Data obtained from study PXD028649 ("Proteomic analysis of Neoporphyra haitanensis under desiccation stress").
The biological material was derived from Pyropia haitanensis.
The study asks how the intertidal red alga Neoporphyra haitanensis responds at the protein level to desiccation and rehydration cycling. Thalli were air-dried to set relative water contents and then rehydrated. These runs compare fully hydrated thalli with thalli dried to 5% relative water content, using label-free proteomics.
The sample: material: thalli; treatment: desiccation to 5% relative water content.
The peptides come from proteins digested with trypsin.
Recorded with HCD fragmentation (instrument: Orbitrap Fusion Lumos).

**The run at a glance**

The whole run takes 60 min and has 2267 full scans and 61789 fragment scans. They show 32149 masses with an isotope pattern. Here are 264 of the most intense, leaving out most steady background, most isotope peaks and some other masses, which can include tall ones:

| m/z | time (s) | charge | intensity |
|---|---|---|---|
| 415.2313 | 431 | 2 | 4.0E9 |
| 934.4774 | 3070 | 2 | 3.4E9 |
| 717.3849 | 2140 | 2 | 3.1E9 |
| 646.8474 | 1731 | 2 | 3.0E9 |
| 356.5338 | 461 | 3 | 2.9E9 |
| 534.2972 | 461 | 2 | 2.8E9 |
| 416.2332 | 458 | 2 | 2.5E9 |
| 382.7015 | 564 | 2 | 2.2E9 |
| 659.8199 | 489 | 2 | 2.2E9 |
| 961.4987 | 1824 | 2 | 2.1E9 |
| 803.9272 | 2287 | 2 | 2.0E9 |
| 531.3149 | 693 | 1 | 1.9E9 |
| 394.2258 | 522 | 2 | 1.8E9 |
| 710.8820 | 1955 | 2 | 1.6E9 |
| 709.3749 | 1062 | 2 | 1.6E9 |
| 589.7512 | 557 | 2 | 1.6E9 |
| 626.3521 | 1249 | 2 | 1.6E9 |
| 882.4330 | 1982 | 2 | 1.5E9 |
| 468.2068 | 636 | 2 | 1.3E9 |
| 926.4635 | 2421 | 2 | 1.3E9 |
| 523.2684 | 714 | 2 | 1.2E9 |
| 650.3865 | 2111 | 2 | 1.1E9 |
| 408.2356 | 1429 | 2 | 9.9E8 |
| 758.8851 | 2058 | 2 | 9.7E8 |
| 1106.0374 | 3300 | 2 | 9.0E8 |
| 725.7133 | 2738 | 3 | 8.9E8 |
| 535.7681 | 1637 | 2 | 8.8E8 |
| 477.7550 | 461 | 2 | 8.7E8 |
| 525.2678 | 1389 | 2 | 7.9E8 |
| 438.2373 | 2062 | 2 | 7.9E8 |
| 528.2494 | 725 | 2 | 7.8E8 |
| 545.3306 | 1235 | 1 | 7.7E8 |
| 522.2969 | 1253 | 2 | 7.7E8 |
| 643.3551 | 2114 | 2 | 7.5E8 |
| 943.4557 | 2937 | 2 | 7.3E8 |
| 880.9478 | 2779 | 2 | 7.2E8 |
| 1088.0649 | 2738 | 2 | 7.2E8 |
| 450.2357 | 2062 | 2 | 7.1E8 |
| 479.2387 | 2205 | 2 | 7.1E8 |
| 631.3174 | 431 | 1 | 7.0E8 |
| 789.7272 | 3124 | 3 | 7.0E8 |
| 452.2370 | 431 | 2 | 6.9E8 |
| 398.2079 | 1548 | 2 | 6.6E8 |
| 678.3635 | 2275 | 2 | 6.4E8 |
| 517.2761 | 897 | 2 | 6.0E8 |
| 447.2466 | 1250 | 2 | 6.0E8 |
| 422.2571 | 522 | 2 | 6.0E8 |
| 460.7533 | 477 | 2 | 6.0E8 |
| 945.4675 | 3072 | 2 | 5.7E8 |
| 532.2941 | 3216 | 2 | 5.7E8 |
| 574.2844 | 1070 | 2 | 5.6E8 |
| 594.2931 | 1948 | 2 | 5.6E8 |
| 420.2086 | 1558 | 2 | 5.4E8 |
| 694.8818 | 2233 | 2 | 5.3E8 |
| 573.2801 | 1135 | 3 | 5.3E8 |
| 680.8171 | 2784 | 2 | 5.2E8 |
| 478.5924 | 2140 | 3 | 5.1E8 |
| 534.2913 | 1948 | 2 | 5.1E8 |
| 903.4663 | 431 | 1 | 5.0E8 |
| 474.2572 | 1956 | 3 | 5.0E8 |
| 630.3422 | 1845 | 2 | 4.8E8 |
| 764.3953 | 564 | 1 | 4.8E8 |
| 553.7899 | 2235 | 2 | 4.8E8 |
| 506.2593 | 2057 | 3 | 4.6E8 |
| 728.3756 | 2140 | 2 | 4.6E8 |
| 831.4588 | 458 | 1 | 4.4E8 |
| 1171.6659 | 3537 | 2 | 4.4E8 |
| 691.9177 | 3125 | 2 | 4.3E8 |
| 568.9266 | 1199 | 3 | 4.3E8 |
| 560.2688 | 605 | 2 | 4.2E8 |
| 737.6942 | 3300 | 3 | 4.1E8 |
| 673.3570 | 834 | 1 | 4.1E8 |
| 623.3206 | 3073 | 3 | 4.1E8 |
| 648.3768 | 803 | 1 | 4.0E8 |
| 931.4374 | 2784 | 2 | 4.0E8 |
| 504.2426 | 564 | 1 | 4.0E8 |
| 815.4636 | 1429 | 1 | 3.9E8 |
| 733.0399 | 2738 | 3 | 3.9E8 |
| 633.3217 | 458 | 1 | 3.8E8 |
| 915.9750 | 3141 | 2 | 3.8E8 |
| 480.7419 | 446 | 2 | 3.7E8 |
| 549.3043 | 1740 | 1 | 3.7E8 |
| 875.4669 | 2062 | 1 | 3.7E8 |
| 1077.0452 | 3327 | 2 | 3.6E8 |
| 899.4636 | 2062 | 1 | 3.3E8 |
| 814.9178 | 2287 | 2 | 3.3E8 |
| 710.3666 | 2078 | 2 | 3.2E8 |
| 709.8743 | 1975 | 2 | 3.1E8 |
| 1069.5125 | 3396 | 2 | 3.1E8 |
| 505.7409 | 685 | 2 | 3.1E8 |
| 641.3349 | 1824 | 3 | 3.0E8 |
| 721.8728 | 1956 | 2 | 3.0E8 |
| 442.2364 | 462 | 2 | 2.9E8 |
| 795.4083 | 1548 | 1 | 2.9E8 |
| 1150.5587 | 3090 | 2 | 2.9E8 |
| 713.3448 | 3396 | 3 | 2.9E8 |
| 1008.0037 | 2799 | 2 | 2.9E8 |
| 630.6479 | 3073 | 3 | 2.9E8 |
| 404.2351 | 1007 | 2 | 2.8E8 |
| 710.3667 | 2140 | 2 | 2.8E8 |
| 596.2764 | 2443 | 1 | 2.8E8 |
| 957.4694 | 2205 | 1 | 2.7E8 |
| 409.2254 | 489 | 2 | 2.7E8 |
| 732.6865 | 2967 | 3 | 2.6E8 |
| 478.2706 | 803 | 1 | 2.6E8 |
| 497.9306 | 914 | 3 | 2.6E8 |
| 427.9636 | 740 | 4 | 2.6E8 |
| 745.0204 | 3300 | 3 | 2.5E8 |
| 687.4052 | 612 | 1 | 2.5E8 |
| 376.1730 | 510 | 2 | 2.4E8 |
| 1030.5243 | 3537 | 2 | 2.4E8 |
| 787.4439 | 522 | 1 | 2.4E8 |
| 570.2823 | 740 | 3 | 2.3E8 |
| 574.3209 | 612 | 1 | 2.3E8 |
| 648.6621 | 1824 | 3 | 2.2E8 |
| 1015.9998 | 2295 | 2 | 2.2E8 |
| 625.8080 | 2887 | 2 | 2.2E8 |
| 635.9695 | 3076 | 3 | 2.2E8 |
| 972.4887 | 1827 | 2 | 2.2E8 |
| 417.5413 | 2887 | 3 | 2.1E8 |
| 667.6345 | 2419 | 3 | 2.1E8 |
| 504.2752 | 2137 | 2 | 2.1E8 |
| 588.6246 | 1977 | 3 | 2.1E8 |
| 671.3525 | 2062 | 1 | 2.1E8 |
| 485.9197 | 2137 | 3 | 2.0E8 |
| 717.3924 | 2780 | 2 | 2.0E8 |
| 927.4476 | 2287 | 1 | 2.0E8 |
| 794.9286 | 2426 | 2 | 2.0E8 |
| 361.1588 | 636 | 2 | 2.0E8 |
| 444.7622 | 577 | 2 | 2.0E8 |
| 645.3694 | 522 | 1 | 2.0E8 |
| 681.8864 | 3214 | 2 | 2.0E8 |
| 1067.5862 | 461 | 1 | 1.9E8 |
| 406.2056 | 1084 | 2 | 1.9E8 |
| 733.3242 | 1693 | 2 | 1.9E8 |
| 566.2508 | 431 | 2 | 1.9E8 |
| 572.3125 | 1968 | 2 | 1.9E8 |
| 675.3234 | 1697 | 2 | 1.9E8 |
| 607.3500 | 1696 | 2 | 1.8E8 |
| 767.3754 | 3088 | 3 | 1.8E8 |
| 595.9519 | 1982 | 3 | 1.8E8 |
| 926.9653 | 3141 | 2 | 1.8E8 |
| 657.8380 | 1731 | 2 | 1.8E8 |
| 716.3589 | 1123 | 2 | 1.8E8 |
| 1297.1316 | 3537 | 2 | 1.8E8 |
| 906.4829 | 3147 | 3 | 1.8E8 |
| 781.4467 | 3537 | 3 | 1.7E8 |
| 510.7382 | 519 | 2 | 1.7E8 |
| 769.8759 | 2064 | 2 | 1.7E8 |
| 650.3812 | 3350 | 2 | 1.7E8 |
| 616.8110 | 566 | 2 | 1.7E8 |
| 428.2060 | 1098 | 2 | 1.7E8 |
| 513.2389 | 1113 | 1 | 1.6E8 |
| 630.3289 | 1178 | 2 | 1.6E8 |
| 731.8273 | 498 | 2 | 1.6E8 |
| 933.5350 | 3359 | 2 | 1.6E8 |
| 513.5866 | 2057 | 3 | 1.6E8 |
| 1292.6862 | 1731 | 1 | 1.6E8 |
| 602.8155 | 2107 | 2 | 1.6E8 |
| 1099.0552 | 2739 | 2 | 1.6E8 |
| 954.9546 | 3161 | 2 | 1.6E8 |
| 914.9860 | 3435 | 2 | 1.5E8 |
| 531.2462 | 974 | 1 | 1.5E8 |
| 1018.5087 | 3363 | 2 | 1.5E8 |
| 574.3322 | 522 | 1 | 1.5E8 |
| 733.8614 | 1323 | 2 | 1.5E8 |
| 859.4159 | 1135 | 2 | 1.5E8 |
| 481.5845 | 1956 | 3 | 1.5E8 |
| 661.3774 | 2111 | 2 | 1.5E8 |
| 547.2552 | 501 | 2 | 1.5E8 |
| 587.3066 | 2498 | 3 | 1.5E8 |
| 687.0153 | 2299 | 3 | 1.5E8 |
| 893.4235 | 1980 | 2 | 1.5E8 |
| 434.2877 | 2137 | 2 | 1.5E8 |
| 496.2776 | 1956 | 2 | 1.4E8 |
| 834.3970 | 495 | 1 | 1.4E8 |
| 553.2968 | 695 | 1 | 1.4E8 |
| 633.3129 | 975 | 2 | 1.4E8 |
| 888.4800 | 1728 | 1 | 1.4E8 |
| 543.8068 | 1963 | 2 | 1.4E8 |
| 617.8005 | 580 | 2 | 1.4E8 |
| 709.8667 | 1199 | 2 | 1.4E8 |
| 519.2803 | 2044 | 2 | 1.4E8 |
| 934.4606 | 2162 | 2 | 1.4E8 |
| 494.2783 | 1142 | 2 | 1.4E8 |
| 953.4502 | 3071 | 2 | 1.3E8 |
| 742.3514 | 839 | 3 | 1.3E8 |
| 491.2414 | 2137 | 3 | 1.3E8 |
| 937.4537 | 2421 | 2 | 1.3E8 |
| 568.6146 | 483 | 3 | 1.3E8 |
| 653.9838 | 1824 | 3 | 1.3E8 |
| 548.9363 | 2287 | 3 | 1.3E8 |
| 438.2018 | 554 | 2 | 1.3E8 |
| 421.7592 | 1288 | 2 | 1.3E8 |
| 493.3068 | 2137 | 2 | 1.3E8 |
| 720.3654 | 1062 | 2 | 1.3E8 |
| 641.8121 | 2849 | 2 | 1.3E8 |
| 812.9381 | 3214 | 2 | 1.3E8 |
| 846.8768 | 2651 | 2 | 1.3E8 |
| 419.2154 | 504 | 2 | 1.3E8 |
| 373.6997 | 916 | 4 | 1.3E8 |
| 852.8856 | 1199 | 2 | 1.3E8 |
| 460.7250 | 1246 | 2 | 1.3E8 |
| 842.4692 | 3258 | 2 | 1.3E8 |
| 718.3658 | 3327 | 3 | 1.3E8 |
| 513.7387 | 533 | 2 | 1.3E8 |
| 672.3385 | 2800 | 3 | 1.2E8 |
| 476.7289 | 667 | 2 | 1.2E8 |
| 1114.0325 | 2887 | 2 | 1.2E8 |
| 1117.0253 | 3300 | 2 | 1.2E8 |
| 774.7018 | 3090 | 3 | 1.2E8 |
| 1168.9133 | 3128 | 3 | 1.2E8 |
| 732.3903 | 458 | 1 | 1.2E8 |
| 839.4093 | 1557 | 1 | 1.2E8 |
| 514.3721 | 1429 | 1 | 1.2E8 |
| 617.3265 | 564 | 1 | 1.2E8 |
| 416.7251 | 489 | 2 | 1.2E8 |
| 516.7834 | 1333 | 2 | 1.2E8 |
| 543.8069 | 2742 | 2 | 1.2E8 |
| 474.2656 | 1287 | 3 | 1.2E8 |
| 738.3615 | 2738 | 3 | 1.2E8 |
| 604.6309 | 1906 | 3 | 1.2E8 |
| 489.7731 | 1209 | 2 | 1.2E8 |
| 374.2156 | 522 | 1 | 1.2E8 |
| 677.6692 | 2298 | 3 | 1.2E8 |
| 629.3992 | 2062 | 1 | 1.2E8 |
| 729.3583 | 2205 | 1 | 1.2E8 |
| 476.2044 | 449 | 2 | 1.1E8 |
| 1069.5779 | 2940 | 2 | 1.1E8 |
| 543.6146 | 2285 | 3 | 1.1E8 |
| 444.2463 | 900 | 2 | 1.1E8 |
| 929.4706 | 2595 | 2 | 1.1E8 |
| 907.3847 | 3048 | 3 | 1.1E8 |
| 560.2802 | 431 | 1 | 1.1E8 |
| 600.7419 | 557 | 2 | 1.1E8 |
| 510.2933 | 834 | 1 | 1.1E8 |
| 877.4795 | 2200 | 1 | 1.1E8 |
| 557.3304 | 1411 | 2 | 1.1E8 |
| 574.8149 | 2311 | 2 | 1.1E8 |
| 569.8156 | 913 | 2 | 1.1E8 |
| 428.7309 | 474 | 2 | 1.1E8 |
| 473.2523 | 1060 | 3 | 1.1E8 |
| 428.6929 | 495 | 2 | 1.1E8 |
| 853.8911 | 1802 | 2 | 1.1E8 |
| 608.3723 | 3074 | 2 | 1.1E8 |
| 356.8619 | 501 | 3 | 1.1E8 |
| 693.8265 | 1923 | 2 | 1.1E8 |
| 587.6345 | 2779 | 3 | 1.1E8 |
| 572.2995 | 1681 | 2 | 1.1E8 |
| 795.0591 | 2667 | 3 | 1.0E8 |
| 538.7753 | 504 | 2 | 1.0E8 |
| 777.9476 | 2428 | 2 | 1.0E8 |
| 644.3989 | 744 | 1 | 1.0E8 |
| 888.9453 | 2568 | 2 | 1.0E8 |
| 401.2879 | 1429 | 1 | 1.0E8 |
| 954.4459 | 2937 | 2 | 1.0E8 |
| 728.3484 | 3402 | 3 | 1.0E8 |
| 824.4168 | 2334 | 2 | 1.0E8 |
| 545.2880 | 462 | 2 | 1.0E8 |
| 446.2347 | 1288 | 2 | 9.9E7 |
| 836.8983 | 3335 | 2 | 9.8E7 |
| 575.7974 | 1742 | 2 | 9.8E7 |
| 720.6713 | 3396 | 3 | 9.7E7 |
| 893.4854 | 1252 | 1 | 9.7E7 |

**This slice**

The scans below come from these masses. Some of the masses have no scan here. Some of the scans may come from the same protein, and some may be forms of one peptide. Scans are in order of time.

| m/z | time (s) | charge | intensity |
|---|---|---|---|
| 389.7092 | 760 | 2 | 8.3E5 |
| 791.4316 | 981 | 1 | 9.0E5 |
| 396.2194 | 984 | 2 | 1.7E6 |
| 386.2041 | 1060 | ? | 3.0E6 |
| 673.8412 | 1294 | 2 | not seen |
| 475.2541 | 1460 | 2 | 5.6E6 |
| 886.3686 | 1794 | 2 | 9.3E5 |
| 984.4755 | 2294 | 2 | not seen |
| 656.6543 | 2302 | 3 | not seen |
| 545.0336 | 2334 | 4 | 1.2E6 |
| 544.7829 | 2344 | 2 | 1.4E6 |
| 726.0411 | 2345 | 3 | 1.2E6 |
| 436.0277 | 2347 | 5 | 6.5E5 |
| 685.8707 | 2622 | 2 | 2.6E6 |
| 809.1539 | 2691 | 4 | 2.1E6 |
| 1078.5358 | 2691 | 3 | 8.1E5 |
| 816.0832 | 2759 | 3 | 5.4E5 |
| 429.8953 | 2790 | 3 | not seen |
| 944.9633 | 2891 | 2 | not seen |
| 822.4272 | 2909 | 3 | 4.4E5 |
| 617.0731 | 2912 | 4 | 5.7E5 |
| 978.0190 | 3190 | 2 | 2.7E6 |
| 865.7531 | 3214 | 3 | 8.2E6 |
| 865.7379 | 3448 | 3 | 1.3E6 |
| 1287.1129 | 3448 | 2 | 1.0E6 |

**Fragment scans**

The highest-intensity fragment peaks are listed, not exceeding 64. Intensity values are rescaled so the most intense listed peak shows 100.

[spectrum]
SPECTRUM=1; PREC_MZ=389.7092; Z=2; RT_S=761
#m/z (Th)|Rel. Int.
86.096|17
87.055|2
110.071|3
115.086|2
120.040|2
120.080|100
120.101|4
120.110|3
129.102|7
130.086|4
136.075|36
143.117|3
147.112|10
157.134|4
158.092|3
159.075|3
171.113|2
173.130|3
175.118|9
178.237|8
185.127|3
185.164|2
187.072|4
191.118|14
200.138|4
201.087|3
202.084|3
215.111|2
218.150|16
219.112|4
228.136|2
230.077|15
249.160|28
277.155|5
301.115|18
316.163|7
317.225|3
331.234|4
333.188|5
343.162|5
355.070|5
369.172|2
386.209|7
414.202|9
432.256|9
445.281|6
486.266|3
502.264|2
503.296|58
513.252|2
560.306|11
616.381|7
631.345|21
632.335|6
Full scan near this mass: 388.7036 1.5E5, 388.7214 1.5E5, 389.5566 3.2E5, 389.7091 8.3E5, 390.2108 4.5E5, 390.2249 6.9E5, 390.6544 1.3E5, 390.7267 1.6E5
Hits: {"FADNIAK": 0.95}
Source protein: Uncharacterized protein (I4F81_004203, A0ACC3BVX3, Pyropia yezoensis)
Matched peaks: 147.112 -> y1; 218.150 -> y2; 331.234 -> y3; 445.281 -> y4; 560.306 -> y5; 631.345 -> y6; 219.112 -> b2; 129.102 -> y1-H2O; 130.086 -> y1-NH3; 200.138 -> y2-H2O; 191.118 -> a2; 301.115 -> internal ADN; 343.162 -> internal DNI; 414.202 -> internal ADNI; 86.096 -> immonium L/I; 87.055 -> immonium N; 120.080 -> immonium F

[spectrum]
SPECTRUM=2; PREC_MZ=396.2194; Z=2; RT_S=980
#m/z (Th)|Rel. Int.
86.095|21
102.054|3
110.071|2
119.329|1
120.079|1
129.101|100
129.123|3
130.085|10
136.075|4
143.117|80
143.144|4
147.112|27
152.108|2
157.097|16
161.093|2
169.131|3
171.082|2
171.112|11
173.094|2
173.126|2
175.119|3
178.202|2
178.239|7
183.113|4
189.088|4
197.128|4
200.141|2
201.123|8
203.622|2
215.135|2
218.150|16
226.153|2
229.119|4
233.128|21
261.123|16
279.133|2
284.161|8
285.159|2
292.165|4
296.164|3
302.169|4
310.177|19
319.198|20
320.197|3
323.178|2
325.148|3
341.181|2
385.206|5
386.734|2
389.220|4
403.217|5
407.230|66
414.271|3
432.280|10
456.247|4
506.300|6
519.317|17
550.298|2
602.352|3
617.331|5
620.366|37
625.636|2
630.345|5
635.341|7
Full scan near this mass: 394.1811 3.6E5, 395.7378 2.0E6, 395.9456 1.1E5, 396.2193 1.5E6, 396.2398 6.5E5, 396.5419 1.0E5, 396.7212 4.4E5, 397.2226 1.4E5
Hits: {"GVEVPYK": 0.85}
Source protein: glycine hydroxymethyltransferase (A0A344TAZ9, Pyropia haitanensis)
Matched peaks: 147.112 -> y1; 310.177 -> y2; 407.230 -> y3; 506.300 -> y4; 635.341 -> y5; 157.097 -> b2; 385.206 -> b4; 130.085 -> y1-NH3; 292.165 -> y2-H2O; 389.220 -> y3-H2O; 617.331 -> y5-H2O; 129.101 -> a2; 197.128 -> internal VP; 201.123 -> internal VE-CO; 229.119 -> internal VE; 233.128 -> internal PY-CO; 261.123 -> internal PY; 102.054 -> immonium E; 136.075 -> immonium Y

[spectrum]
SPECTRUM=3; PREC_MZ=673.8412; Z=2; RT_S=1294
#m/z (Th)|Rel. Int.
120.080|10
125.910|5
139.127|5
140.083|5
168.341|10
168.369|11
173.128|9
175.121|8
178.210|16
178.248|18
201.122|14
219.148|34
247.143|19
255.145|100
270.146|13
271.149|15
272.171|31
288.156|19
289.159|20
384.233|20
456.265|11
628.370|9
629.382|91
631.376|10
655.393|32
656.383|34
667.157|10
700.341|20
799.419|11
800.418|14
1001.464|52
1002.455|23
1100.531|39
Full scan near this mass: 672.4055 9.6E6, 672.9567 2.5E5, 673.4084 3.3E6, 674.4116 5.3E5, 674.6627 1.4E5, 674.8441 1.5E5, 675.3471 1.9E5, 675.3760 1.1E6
Hits: {"FVVSDVNGEQPR": 0.99}
Source protein: Uncharacterized protein (I4F81_002912, A0ACC3BRV4, Pyropia yezoensis)
Matched peaks: 175.121 -> y1; 272.171 -> y2; 700.341 -> y6; 1001.464 -> y9; 1100.531 -> y10; 247.143 -> b2; 255.145 -> y2-NH3; 219.148 -> a2; 120.080 -> immonium F

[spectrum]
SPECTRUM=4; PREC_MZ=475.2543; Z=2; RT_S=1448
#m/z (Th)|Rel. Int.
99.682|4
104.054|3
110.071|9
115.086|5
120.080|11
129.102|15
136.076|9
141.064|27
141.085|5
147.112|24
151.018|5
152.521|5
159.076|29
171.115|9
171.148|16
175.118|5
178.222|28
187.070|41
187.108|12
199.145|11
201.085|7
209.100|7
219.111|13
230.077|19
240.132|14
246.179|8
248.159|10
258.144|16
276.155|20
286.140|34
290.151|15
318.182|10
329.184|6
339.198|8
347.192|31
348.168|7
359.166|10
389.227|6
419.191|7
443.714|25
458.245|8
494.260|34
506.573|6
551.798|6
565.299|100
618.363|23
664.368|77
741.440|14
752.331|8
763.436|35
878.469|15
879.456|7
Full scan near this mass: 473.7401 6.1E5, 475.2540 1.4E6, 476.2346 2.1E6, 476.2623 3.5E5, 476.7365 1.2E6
Hits: {"ADVVAFAEK": 0.99}
Source protein: glycine hydroxymethyltransferase (A0A344TAZ9, Pyropia haitanensis)
Matched peaks: 147.112 -> y1; 276.155 -> y2; 347.192 -> y3; 494.260 -> y4; 565.299 -> y5; 664.368 -> y6; 763.436 -> y7; 878.469 -> y8; 187.070 -> b2; 286.140 -> b3; 129.102 -> y1-H2O; 329.184 -> y3-H2O; 159.076 -> a2; 258.144 -> a3; 171.115 -> internal VA; 171.148 -> internal VV-CO; 199.145 -> internal VV; 201.085 -> internal AE; 219.111 -> internal AF; 290.151 -> internal AFA; 318.182 -> internal VAF; 419.191 -> internal AFAE; 120.080 -> immonium F

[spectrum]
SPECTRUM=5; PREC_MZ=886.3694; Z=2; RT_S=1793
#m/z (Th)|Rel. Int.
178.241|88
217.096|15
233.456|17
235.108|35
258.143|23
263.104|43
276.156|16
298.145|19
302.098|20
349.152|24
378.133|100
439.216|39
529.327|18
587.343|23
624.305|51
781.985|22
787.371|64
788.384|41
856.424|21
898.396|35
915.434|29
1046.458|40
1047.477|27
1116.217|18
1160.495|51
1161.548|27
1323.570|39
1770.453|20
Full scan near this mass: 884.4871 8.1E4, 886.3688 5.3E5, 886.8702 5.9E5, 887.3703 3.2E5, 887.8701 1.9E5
Hits: {"FDDAYNMQYGQYEK": 0.99}
Source protein: Uncharacterized protein (I4F81_003617, A0ACC3BTY9, Pyropia yezoensis)
Matched peaks: 276.156 -> y2; 439.216 -> y3; 624.305 -> y5; 787.371 -> y6; 915.434 -> y7; 1046.458 -> y8; 1160.495 -> y9; 1323.570 -> y10; 263.104 -> b2; 378.133 -> b3; 258.143 -> y2-H2O; 898.396 -> y7-NH3; 235.108 -> a2; 302.098 -> internal DDA; 349.152 -> internal AYN

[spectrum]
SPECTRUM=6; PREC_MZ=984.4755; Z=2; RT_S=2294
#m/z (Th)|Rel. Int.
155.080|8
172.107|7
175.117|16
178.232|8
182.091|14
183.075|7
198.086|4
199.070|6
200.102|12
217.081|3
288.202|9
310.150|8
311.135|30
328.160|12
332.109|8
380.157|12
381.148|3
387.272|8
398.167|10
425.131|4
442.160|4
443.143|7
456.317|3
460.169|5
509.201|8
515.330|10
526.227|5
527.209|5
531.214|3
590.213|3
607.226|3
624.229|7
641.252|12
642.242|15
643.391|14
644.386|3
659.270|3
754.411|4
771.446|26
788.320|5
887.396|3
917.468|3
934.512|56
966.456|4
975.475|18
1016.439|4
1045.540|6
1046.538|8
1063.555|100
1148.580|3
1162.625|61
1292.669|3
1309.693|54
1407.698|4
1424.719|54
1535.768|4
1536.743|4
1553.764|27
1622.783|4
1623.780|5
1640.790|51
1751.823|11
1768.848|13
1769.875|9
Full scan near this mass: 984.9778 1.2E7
Hits: {"QAQSEDFVEYQQQVLR": 0.99}
Source protein: glycine hydroxymethyltransferase (A0A344TAZ9, Pyropia haitanensis)
Matched peaks: 175.117 -> y1; 288.202 -> y2; 387.272 -> y3; 515.330 -> y4; 643.391 -> y5; 771.446 -> y6; 934.512 -> y7; 1063.555 -> y8; 1162.625 -> y9; 1309.693 -> y10; 1424.719 -> y11; 1553.764 -> y12; 1640.790 -> y13; 1768.848 -> y14; 200.102 -> b2; 328.160 -> b3; 659.270 -> b6; 754.411 -> y6-NH3; 1045.540 -> y8-H2O; 1046.538 -> y8-NH3; 1292.669 -> y10-NH3; 1407.698 -> y11-NH3; 1535.768 -> y12-H2O; 1536.743 -> y12-NH3; 1622.783 -> y13-H2O; 1623.780 -> y13-NH3; 1751.823 -> y14-NH3; 182.091 -> b2-H2O; 183.075 -> b2-NH3; 310.150 -> b3-H2O; 311.135 -> b3-NH3; 398.167 -> b4-NH3; 526.227 -> b5-H2O; 527.209 -> b5-NH3; 641.252 -> b6-H2O; 642.242 -> b6-NH3; 788.320 -> b7-H2O; 887.396 -> b8-H2O; 1016.439 -> b9-H2O; 172.107 -> a2; 975.475 -> prec-H2O 2+; 199.070 -> internal SE-H2O; 217.081 -> internal SE; 332.109 -> internal SED; 460.169 -> internal QSED

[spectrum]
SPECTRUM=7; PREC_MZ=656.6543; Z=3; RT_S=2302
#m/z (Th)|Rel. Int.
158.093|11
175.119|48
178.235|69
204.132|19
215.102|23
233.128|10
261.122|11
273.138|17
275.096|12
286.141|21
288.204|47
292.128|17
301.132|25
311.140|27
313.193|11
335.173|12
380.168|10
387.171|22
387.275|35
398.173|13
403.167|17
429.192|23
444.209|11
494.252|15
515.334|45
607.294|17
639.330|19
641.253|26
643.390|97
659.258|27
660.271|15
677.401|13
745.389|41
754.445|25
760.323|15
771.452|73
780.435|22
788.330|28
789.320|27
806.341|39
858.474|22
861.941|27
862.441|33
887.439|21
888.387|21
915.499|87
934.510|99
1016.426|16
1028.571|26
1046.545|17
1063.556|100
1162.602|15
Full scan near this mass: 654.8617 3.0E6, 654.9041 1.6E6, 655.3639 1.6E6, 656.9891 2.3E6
Same neutral mass as scan 6, at another charge and at about the same time. The peaks in common include that scan's y2, y3, y4, y5, y6, y7, y8 and y9.
Hits: {"QAQSEDFVEYQQQVLR": 0.99}
Source protein: glycine hydroxymethyltransferase (A0A344TAZ9, Pyropia haitanensis)
Matched peaks: 175.119 -> y1; 288.204 -> y2; 387.275 -> y3; 515.334 -> y4; 643.390 -> y5; 771.452 -> y6; 934.510 -> y7; 1063.556 -> y8; 1162.602 -> y9; 659.258 -> b6; 806.341 -> b7; 158.093 -> y1-NH3; 1046.545 -> y8-NH3; 311.140 -> b3-NH3; 398.173 -> b4-NH3; 641.253 -> b6-H2O; 788.330 -> b7-H2O; 789.320 -> b7-NH3; 888.387 -> b8-NH3; 1016.426 -> b9-H2O; 292.128 -> internal YQ
Apparently also in the isolation window: VDALGLEAEAVAR (2+), giving 215.102 -> b2; 286.141 -> b3; 745.389 -> y7; 858.474 -> y8; 1028.571 -> y10

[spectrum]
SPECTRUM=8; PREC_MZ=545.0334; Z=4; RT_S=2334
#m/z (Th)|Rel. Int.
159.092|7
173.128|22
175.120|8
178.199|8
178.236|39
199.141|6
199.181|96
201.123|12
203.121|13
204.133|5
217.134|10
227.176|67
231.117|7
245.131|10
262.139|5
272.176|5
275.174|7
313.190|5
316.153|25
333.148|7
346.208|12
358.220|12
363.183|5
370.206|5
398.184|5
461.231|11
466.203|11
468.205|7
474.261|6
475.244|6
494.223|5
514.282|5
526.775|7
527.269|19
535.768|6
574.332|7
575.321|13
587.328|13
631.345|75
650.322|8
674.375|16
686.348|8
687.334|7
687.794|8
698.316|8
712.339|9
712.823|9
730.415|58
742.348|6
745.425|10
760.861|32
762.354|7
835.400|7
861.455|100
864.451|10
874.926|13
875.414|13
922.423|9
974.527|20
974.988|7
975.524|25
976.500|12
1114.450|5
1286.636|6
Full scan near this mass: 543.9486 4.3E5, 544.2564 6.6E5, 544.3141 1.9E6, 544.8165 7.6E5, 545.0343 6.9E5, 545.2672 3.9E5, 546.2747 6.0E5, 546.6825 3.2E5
Hits: {"ILSLDLPHGGHLSHGFMTDK as its M+2 isotope": 0.90}
Source protein: glycine hydroxymethyltransferase (A0A344TAZ9, Pyropia haitanensis)
Matched peaks: 262.139 -> y2; 363.183 -> y3; 494.223 -> y4; 698.316 -> y6; 922.423 -> y8; 712.339 -> y13 2+; 760.861 -> y14 2+; 874.926 -> y16 2+; 974.988 -> y18 2+; 650.322 -> y18 3+; 227.176 -> b2; 199.181 -> a2; 316.153 -> internal SLD; 475.244 -> internal HLSH

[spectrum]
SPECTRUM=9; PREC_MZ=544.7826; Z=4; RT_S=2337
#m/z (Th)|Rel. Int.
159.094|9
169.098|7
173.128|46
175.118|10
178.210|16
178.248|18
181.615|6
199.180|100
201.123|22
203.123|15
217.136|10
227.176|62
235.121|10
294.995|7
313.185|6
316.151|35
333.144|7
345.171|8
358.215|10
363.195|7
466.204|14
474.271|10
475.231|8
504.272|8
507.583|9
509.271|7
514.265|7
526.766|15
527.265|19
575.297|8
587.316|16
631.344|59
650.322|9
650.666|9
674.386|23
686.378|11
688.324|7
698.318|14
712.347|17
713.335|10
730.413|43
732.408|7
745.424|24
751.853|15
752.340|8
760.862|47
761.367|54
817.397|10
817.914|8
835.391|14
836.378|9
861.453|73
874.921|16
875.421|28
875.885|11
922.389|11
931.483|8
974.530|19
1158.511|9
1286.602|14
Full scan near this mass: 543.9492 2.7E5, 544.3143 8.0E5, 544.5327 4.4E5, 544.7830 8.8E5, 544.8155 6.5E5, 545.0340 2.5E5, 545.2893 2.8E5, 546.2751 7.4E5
Hits: {"ILSLDLPHGGHLSHGFMTDK as its M+1 isotope": 0.90}
Source protein: glycine hydroxymethyltransferase (A0A344TAZ9, Pyropia haitanensis)
Matched peaks: 363.195 -> y3; 698.318 -> y6; 835.391 -> y7; 1286.602 -> y12; 712.347 -> y13 2+; 475.231 -> y13 3+; 760.862 -> y14 2+; 507.583 -> y14 3+; 817.397 -> y15 2+; 874.921 -> y16 2+; 650.322 -> y18 3+; 227.176 -> b2; 345.171 -> y3-H2O; 751.853 -> y14-H2O 2+; 752.340 -> y14-NH3 2+; 730.413 -> b14-H2O 2+; 199.180 -> a2; 316.151 -> internal SLD; 761.367 -> y14 2+ isotope; 875.421 -> y16 2+ isotope

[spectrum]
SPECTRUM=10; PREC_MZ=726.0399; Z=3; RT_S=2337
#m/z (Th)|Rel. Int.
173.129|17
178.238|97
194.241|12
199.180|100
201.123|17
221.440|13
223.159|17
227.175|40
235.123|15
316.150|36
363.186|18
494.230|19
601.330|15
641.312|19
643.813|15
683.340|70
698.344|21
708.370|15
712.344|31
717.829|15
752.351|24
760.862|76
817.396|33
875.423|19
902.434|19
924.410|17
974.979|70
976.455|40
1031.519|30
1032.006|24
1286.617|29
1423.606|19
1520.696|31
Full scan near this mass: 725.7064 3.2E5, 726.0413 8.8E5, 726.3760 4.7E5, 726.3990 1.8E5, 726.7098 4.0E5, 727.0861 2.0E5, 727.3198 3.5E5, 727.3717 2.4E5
Hits: {"ILSLDLPHGGHLSHGFMTDK as its M+1 isotope": 0.90}
Source protein: glycine hydroxymethyltransferase (A0A344TAZ9, Pyropia haitanensis)
Matched peaks: 363.186 -> y3; 494.230 -> y4; 641.312 -> y5; 1286.617 -> y12; 643.813 -> y12 2+; 712.344 -> y13 2+; 1520.696 -> y14; 760.862 -> y14 2+; 817.396 -> y15 2+; 974.979 -> y18 2+; 1031.519 -> y19 2+; 227.175 -> b2; 752.351 -> y14-NH3 2+; 199.180 -> a2; 173.129 -> internal LS-CO; 201.123 -> internal LS; 316.150 -> internal SLD

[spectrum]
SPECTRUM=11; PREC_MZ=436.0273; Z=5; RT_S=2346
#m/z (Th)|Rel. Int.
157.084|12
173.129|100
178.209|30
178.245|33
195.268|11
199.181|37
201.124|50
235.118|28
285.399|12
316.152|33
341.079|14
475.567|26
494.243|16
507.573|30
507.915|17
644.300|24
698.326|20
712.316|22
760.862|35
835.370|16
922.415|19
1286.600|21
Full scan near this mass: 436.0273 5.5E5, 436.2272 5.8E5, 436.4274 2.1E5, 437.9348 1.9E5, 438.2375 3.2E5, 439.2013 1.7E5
Hits: {"ILSLDLPHGGHLSHGFMTDK as its M+1 isotope": 0.90}
Source protein: glycine hydroxymethyltransferase (A0A344TAZ9, Pyropia haitanensis)
Matched peaks: 698.326 -> y6; 835.370 -> y7; 922.415 -> y8; 1286.600 -> y12; 712.316 -> y13 2+; 760.862 -> y14 2+; 507.573 -> y14 3+; 199.181 -> a2; 316.152 -> internal SLD

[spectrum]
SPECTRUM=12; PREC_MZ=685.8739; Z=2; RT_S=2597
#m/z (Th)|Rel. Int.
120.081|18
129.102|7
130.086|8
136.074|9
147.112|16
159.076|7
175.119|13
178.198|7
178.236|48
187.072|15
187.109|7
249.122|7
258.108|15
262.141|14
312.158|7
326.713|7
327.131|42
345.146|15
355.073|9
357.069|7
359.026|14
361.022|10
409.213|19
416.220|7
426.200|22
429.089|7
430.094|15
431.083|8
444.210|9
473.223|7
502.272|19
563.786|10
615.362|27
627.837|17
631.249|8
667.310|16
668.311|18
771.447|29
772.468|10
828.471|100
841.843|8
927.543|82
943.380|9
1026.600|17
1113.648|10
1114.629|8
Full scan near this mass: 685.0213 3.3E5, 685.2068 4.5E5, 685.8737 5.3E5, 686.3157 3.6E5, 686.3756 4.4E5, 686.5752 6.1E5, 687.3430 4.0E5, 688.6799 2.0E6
Hits: {"DAASVVGGVLGGAAAR": 0.99}
Source protein: Uncharacterized protein (I4F81_001002, A0ACC3BKQ5, Pyropia yezoensis)
Matched peaks: 175.119 -> y1; 502.272 -> y6; 615.362 -> y7; 771.447 -> y9; 828.471 -> y10; 927.543 -> y11; 1026.600 -> y12; 1113.648 -> y13; 187.072 -> b2; 258.108 -> b3; 345.146 -> b4; 444.210 -> b5; 327.131 -> b4-H2O; 426.200 -> b5-H2O; 159.076 -> a2; 187.109 -> internal SV

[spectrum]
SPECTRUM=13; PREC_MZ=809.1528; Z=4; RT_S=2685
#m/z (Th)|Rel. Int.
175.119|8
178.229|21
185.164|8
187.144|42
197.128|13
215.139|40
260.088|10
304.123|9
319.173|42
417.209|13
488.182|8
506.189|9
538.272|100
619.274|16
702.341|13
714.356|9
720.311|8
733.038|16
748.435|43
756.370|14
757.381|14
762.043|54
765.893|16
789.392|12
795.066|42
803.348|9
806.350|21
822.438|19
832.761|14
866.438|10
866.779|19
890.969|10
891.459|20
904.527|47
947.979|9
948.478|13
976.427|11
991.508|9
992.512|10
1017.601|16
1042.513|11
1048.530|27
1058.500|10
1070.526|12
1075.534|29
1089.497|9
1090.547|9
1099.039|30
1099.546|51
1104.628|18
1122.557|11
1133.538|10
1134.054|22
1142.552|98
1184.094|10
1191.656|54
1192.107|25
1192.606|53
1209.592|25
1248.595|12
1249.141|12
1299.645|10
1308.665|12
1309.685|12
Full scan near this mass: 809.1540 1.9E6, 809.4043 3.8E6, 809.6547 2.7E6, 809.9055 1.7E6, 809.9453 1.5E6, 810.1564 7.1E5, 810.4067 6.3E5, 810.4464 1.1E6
Hits: {"LTSDGYTLVSGGTSNHLQLVDLRPSGMDGSR": 0.99}
Source protein: glycine hydroxymethyltransferase (A0A344TAZ9, Pyropia haitanensis)
Matched peaks: 175.119 -> y1; 319.173 -> y3; 806.350 -> y8; 1075.534 -> y10; 538.272 -> y10 2+; 765.893 -> y14 2+; 822.438 -> y15 2+; 890.969 -> y16 2+; 947.979 -> y17 2+; 991.508 -> y18 2+; 1070.526 -> y20 2+; 1099.039 -> y21 2+; 733.038 -> y21 3+; 1142.552 -> y22 2+; 762.043 -> y22 3+; 1192.107 -> y23 2+; 795.066 -> y23 3+; 832.761 -> y24 3+; 866.438 -> y25 3+; 215.139 -> b2; 1058.500 -> y10-NH3; 757.381 -> y14-NH3 2+; 1090.547 -> y21-NH3 2+; 1134.054 -> y22-NH3 2+; 197.128 -> b2-H2O; 619.274 -> b6-H2O; 720.311 -> b7-H2O; 1133.538 -> b12-H2O; 187.144 -> a2; 260.088 -> internal SDG; 488.182 -> internal PSGMD; 866.779 -> y25 3+ isotope; 948.478 -> y17 2+ isotope; 1099.546 -> y21 2+ isotope; 1192.606 -> y23 2+ isotope

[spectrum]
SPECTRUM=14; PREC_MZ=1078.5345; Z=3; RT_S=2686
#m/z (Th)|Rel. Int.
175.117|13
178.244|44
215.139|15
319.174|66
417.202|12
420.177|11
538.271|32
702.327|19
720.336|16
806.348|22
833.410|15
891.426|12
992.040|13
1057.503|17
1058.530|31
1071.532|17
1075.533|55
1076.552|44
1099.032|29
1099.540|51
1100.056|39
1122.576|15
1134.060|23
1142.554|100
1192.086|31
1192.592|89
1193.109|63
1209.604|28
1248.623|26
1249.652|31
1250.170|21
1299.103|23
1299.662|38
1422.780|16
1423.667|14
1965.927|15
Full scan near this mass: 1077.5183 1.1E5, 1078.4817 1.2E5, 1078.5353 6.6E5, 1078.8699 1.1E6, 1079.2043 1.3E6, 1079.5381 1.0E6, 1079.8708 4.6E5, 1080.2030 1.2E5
Same neutral mass as scan 13, in a different charge state and at about the same time. Shared peaks include scan 13's y1, y3, y8, y10, y10 2+, y21 2+, y22 2+ and y23 2+.
Hits: {"LTSDGYTLVSGGTSNHLQLVDLRPSGMDGSR": 0.90}
Source protein: glycine hydroxymethyltransferase (A0A344TAZ9, Pyropia haitanensis)
Matched peaks: 175.117 -> y1; 319.174 -> y3; 806.348 -> y8; 1075.533 -> y10; 538.271 -> y10 2+; 1099.032 -> y21 2+; 1142.554 -> y22 2+; 1192.086 -> y23 2+; 1248.623 -> y24 2+; 215.139 -> b2; 417.202 -> b4; 1057.503 -> y10-H2O; 1134.060 -> y22-NH3 2+; 833.410 -> b8-H2O; 1071.532 -> b21-NH3 2+; 1099.540 -> y21 2+ isotope

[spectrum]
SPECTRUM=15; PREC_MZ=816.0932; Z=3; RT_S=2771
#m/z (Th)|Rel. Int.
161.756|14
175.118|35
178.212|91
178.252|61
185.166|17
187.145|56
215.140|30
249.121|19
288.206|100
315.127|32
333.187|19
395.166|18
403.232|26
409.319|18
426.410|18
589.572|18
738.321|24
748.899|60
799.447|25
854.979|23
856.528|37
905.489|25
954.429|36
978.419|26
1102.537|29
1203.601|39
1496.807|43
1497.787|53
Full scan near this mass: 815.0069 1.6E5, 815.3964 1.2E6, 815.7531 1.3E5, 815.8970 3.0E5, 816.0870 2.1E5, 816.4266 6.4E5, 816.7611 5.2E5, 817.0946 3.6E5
Against scan 14, this peptide measures about 787.32 Da lighter. The peaks in common include scan 14's b2 and y1. Moved by the same mass, divided by the ion's charge: scan 14's y10 to 288.206 (y2 here), y22 2+ to 748.899 (y14 2+ here), y24 2+ to 854.979 (y16 2+ here).
Hits: {"LTSDGYTLVSGGTSNHLQLVDLR": 0.90}
Source protein: glycine hydroxymethyltransferase (A0A344TAZ9, Pyropia haitanensis)
Matched peaks: 175.118 -> y1; 288.206 -> y2; 403.232 -> y3; 856.528 -> y7; 1496.807 -> y14; 748.899 -> y14 2+; 854.979 -> y16 2+; 905.489 -> y17 2+; 215.140 -> b2; 738.321 -> b7; 187.145 -> a2

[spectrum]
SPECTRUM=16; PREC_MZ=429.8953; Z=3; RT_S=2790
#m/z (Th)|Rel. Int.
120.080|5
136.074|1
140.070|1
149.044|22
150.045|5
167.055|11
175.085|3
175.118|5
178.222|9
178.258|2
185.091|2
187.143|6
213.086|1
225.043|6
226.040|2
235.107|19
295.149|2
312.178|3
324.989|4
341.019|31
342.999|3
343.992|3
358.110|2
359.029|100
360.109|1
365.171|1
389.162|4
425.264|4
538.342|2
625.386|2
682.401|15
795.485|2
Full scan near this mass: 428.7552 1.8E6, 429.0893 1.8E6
Hits: {"DFETIGSLLHR": 0.98}
Source protein: glycine hydroxymethyltransferase (A0A344TAZ9, Pyropia haitanensis)
Matched peaks: 175.118 -> y1; 312.178 -> y2; 425.264 -> y3; 538.342 -> y4; 625.386 -> y5; 682.401 -> y6; 795.485 -> y7; 295.149 -> y2-NH3; 235.107 -> a2; 120.080 -> immonium F

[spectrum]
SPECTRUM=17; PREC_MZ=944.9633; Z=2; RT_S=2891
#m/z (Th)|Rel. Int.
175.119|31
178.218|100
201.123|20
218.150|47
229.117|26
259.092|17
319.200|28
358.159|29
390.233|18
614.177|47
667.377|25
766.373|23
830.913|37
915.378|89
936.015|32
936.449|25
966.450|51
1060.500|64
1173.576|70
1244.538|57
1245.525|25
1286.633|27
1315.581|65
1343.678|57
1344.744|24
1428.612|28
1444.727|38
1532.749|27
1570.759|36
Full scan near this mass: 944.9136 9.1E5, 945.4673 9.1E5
Hits: {"LDESTGLIDYDALAATAK plus a sodium ion in place of a proton (+21.982 Da), site not determined": 0.90}
Source protein: glycine hydroxymethyltransferase (A0A344TAZ9, Pyropia haitanensis)
Matched peaks: 218.150 -> y2; 319.200 -> y3; 390.233 -> y4; 1060.500 -> y10; 1173.576 -> y11; 1343.678 -> y13; 1444.727 -> y14; 766.373 -> y15 2+; 830.913 -> y16 2+; 229.117 -> b2; 358.159 -> b3; 966.450 -> b9; 1244.538 -> b11; 1315.581 -> b12; 201.123 -> a2; 936.449 -> prec-NH3 2+

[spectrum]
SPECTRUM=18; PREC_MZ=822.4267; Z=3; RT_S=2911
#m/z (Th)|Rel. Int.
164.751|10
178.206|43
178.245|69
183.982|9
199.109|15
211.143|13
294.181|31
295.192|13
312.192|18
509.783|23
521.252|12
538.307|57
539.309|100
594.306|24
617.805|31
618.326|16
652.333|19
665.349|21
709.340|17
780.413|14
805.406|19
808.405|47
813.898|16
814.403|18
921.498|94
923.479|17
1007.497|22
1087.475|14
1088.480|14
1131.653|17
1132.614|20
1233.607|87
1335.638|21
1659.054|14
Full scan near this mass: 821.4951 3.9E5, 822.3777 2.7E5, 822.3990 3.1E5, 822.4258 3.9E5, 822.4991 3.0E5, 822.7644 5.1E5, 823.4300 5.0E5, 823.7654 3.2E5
Hits: {"VMNLGHGVLPITPEENVAHYFK": 0.99}
Source protein: Uncharacterized protein (I4F81_004203, A0ACC3BVX3, Pyropia yezoensis)
Matched peaks: 294.181 -> y2; 594.306 -> y4; 665.349 -> y5; 1007.497 -> y8; 1233.607 -> y10; 652.333 -> b6; 709.340 -> b7; 808.405 -> b8; 921.498 -> b9; 509.783 -> b10 2+; 1131.653 -> b11; 199.109 -> internal TP; 211.143 -> internal LP; 312.192 -> internal PIT

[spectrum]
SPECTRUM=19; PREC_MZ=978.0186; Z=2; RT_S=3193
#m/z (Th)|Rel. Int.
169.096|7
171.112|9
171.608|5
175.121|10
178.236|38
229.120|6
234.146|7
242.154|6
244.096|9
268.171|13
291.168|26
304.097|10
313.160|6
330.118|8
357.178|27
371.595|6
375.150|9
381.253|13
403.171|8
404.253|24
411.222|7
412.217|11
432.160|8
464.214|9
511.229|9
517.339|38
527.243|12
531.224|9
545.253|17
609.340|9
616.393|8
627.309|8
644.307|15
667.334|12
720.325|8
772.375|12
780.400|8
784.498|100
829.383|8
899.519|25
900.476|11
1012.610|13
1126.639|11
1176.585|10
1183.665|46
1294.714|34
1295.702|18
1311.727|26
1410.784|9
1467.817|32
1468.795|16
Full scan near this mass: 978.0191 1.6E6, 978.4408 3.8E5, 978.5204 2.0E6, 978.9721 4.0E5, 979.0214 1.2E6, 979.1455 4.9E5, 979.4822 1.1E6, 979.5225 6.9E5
Hits: {"LGADMGVQGNLDPAVLLGSK": 0.99}
Source protein: Uncharacterized protein (I4F81_004203, A0ACC3BVX3, Pyropia yezoensis)
Matched peaks: 234.146 -> y2; 291.168 -> y3; 404.253 -> y4; 517.339 -> y5; 616.393 -> y6; 784.498 -> y8; 899.519 -> y9; 1012.610 -> y10; 1126.639 -> y11; 1183.665 -> y12; 1311.727 -> y13; 1410.784 -> y14; 1467.817 -> y15; 171.112 -> b2; 242.154 -> b3; 357.178 -> b4; 644.307 -> b7; 772.375 -> b8; 829.383 -> b9; 1294.714 -> y13-NH3; 169.096 -> internal PA; 229.120 -> internal LD; 304.097 -> internal DMG

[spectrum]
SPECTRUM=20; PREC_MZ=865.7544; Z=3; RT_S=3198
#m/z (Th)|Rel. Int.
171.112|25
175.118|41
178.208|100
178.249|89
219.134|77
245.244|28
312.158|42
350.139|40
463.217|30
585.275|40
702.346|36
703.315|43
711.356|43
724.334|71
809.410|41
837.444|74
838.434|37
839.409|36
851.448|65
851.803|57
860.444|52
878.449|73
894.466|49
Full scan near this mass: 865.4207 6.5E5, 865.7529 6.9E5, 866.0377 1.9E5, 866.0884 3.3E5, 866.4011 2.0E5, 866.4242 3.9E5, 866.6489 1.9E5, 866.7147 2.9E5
Hits: no confident match

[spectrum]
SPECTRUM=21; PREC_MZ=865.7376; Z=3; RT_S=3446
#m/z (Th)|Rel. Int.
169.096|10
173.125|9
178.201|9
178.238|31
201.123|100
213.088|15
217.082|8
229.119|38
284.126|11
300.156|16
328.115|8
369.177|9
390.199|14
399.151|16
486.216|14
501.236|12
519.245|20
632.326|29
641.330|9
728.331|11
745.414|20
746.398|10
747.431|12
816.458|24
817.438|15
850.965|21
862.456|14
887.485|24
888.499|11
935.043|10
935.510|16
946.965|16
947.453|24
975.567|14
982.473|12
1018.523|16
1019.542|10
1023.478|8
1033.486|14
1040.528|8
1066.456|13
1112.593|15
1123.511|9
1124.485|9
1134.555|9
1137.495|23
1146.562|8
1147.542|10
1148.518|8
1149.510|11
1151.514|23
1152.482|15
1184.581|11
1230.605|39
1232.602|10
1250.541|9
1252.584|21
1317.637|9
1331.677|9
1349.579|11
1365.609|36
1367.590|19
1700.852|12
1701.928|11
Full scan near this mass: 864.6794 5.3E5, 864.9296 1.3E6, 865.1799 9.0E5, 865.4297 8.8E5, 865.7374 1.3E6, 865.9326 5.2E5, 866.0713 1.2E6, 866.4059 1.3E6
Hits: {"DIASMNAPLSEVDPDMAAIIENEK plus a sodium ion in place of a proton (+21.982 Da), site not determined": 0.90}
Source protein: glycine hydroxymethyltransferase (A0A344TAZ9, Pyropia haitanensis)
Matched peaks: 390.199 -> y3; 519.245 -> y4; 632.326 -> y5; 745.414 -> y6; 816.458 -> y7; 887.485 -> y8; 1018.523 -> y9; 1230.605 -> y11; 946.965 -> y17 2+; 982.473 -> y18 2+; 1148.518 -> y21 2+; 229.119 -> b2; 300.156 -> b3; 1151.514 -> b11; 1365.609 -> b13; 501.236 -> y4-H2O; 369.177 -> b4-H2O; 201.123 -> a2; 1123.511 -> a11; 169.096 -> internal AP; 213.088 -> internal DP; 328.115 -> internal DPD

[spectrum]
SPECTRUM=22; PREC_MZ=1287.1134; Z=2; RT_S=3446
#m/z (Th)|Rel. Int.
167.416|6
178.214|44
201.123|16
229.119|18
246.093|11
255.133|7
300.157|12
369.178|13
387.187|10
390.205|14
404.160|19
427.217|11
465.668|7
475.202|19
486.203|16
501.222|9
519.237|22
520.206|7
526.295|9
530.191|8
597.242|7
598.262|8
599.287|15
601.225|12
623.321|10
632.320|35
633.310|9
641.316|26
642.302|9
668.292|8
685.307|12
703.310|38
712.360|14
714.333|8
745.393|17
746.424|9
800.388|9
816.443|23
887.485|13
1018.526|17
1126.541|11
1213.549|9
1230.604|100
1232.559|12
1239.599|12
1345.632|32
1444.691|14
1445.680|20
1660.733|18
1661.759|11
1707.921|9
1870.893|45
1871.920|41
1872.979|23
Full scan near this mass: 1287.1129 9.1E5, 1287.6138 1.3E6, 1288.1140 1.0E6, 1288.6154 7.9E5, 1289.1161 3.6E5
Against scan 21, this peptide measures about 21.98 Da lighter. Recurring here: scan 21's b3, y3, y4, y5, y7, y8, y9 and y11.
Hits: {"DIASMNAPLSEVDPDMAAIIENEK": 0.99}
Source protein: glycine hydroxymethyltransferase (A0A344TAZ9, Pyropia haitanensis)
Matched peaks: 390.205 -> y3; 519.237 -> y4; 632.320 -> y5; 816.443 -> y7; 887.485 -> y8; 1018.526 -> y9; 1230.604 -> y11; 1345.632 -> y12; 1444.691 -> y13; 1870.893 -> y17; 229.119 -> b2; 300.157 -> b3; 387.187 -> b4; 703.310 -> b7; 501.222 -> y4-H2O; 714.333 -> y13-NH3 2+; 369.178 -> b4-H2O; 685.307 -> b7-H2O; 201.123 -> a2; 246.093 -> internal MN; 404.160 -> internal ASMN; 427.217 -> internal PLSE; 486.203 -> internal PDMAA; 599.287 -> internal PDMAAI; 641.316 -> internal PLSEVD

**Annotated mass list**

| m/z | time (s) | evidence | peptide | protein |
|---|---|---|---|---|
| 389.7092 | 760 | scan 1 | FADNIAK | Uncharacterized protein (A0ACC3BVX3) |
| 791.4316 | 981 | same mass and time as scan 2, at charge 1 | GVEVPYK | glycine hydroxymethyltransferase (A0A344TAZ9) |
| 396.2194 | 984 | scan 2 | GVEVPYK | glycine hydroxymethyltransferase (A0A344TAZ9) |
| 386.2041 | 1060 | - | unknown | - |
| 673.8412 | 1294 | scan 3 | FVVSDVNGEQPR | Uncharacterized protein (A0ACC3BRV4) |
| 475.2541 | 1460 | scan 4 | ADVVAFAEK | glycine hydroxymethyltransferase (A0A344TAZ9) |
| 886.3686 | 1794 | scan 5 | FDDAYNMQYGQYEK | Uncharacterized protein (A0ACC3BTY9) |
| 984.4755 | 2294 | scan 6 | QAQSEDFVEYQQQVLR | glycine hydroxymethyltransferase (A0A344TAZ9) |
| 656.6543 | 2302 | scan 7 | QAQSEDFVEYQQQVLR | glycine hydroxymethyltransferase (A0A344TAZ9) |
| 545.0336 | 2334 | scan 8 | ILSLDLPHGGHLSHGFMTDK as its M+2 isotope | glycine hydroxymethyltransferase (A0A344TAZ9) |
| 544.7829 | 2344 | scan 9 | ILSLDLPHGGHLSHGFMTDK as its M+1 isotope | glycine hydroxymethyltransferase (A0A344TAZ9) |
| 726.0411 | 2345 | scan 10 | ILSLDLPHGGHLSHGFMTDK as its M+1 isotope | glycine hydroxymethyltransferase (A0A344TAZ9) |
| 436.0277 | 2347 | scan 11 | ILSLDLPHGGHLSHGFMTDK as its M+1 isotope | glycine hydroxymethyltransferase (A0A344TAZ9) |
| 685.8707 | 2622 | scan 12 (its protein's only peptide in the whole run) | DAASVVGGVLGGAAAR | Uncharacterized protein (A0ACC3BKQ5) (rests on one peptide) |
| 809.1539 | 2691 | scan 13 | LTSDGYTLVSGGTSNHLQLVDLRPSGMDGSR | glycine hydroxymethyltransferase (A0A344TAZ9) |
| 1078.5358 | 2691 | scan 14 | LTSDGYTLVSGGTSNHLQLVDLRPSGMDGSR | glycine hydroxymethyltransferase (A0A344TAZ9) |
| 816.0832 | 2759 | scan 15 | LTSDGYTLVSGGTSNHLQLVDLR | glycine hydroxymethyltransferase (A0A344TAZ9) |
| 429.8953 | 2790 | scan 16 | DFETIGSLLHR | glycine hydroxymethyltransferase (A0A344TAZ9) |
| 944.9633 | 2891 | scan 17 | LDESTGLIDYDALAATAK, carrying a sodium ion in place of a proton (+21.982 Da) at an undetermined site | glycine hydroxymethyltransferase (A0A344TAZ9) |
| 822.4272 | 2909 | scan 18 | VMNLGHGVLPITPEENVAHYFK | Uncharacterized protein (A0ACC3BVX3) |
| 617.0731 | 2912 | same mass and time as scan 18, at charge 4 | VMNLGHGVLPITPEENVAHYFK | Uncharacterized protein (A0ACC3BVX3) |
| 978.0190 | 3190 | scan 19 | LGADMGVQGNLDPAVLLGSK | Uncharacterized protein (A0ACC3BVX3) |
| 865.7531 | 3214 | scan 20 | unknown | - |
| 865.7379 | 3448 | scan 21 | DIASMNAPLSEVDPDMAAIIENEK, carrying a sodium ion in place of a proton (+21.982 Da) at an undetermined site | glycine hydroxymethyltransferase (A0A344TAZ9) |
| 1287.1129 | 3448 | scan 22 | DIASMNAPLSEVDPDMAAIIENEK | glycine hydroxymethyltransferase (A0A344TAZ9) |

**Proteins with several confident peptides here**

- Scans 1, 18 and 19: 3 peptides of Uncharacterized protein (I4F81_004203, A0ACC3BVX3, Pyropia yezoensis). These scans cover residues 251-257, 346-365 and 385-406 of its 413 residues.
- Scans 2, 4, 6, 7, 8, 9, 10, 11, 13, 14, 15, 16, 17, 21 and 22: 9 peptides of glycine hydroxymethyltransferase (A0A344TAZ9, Pyropia haitanensis). These scans cover residues 36-59, 156-175, 192-209, 298-304, 335-350, 359-389, 434-444 and 483-491 of its 497 residues.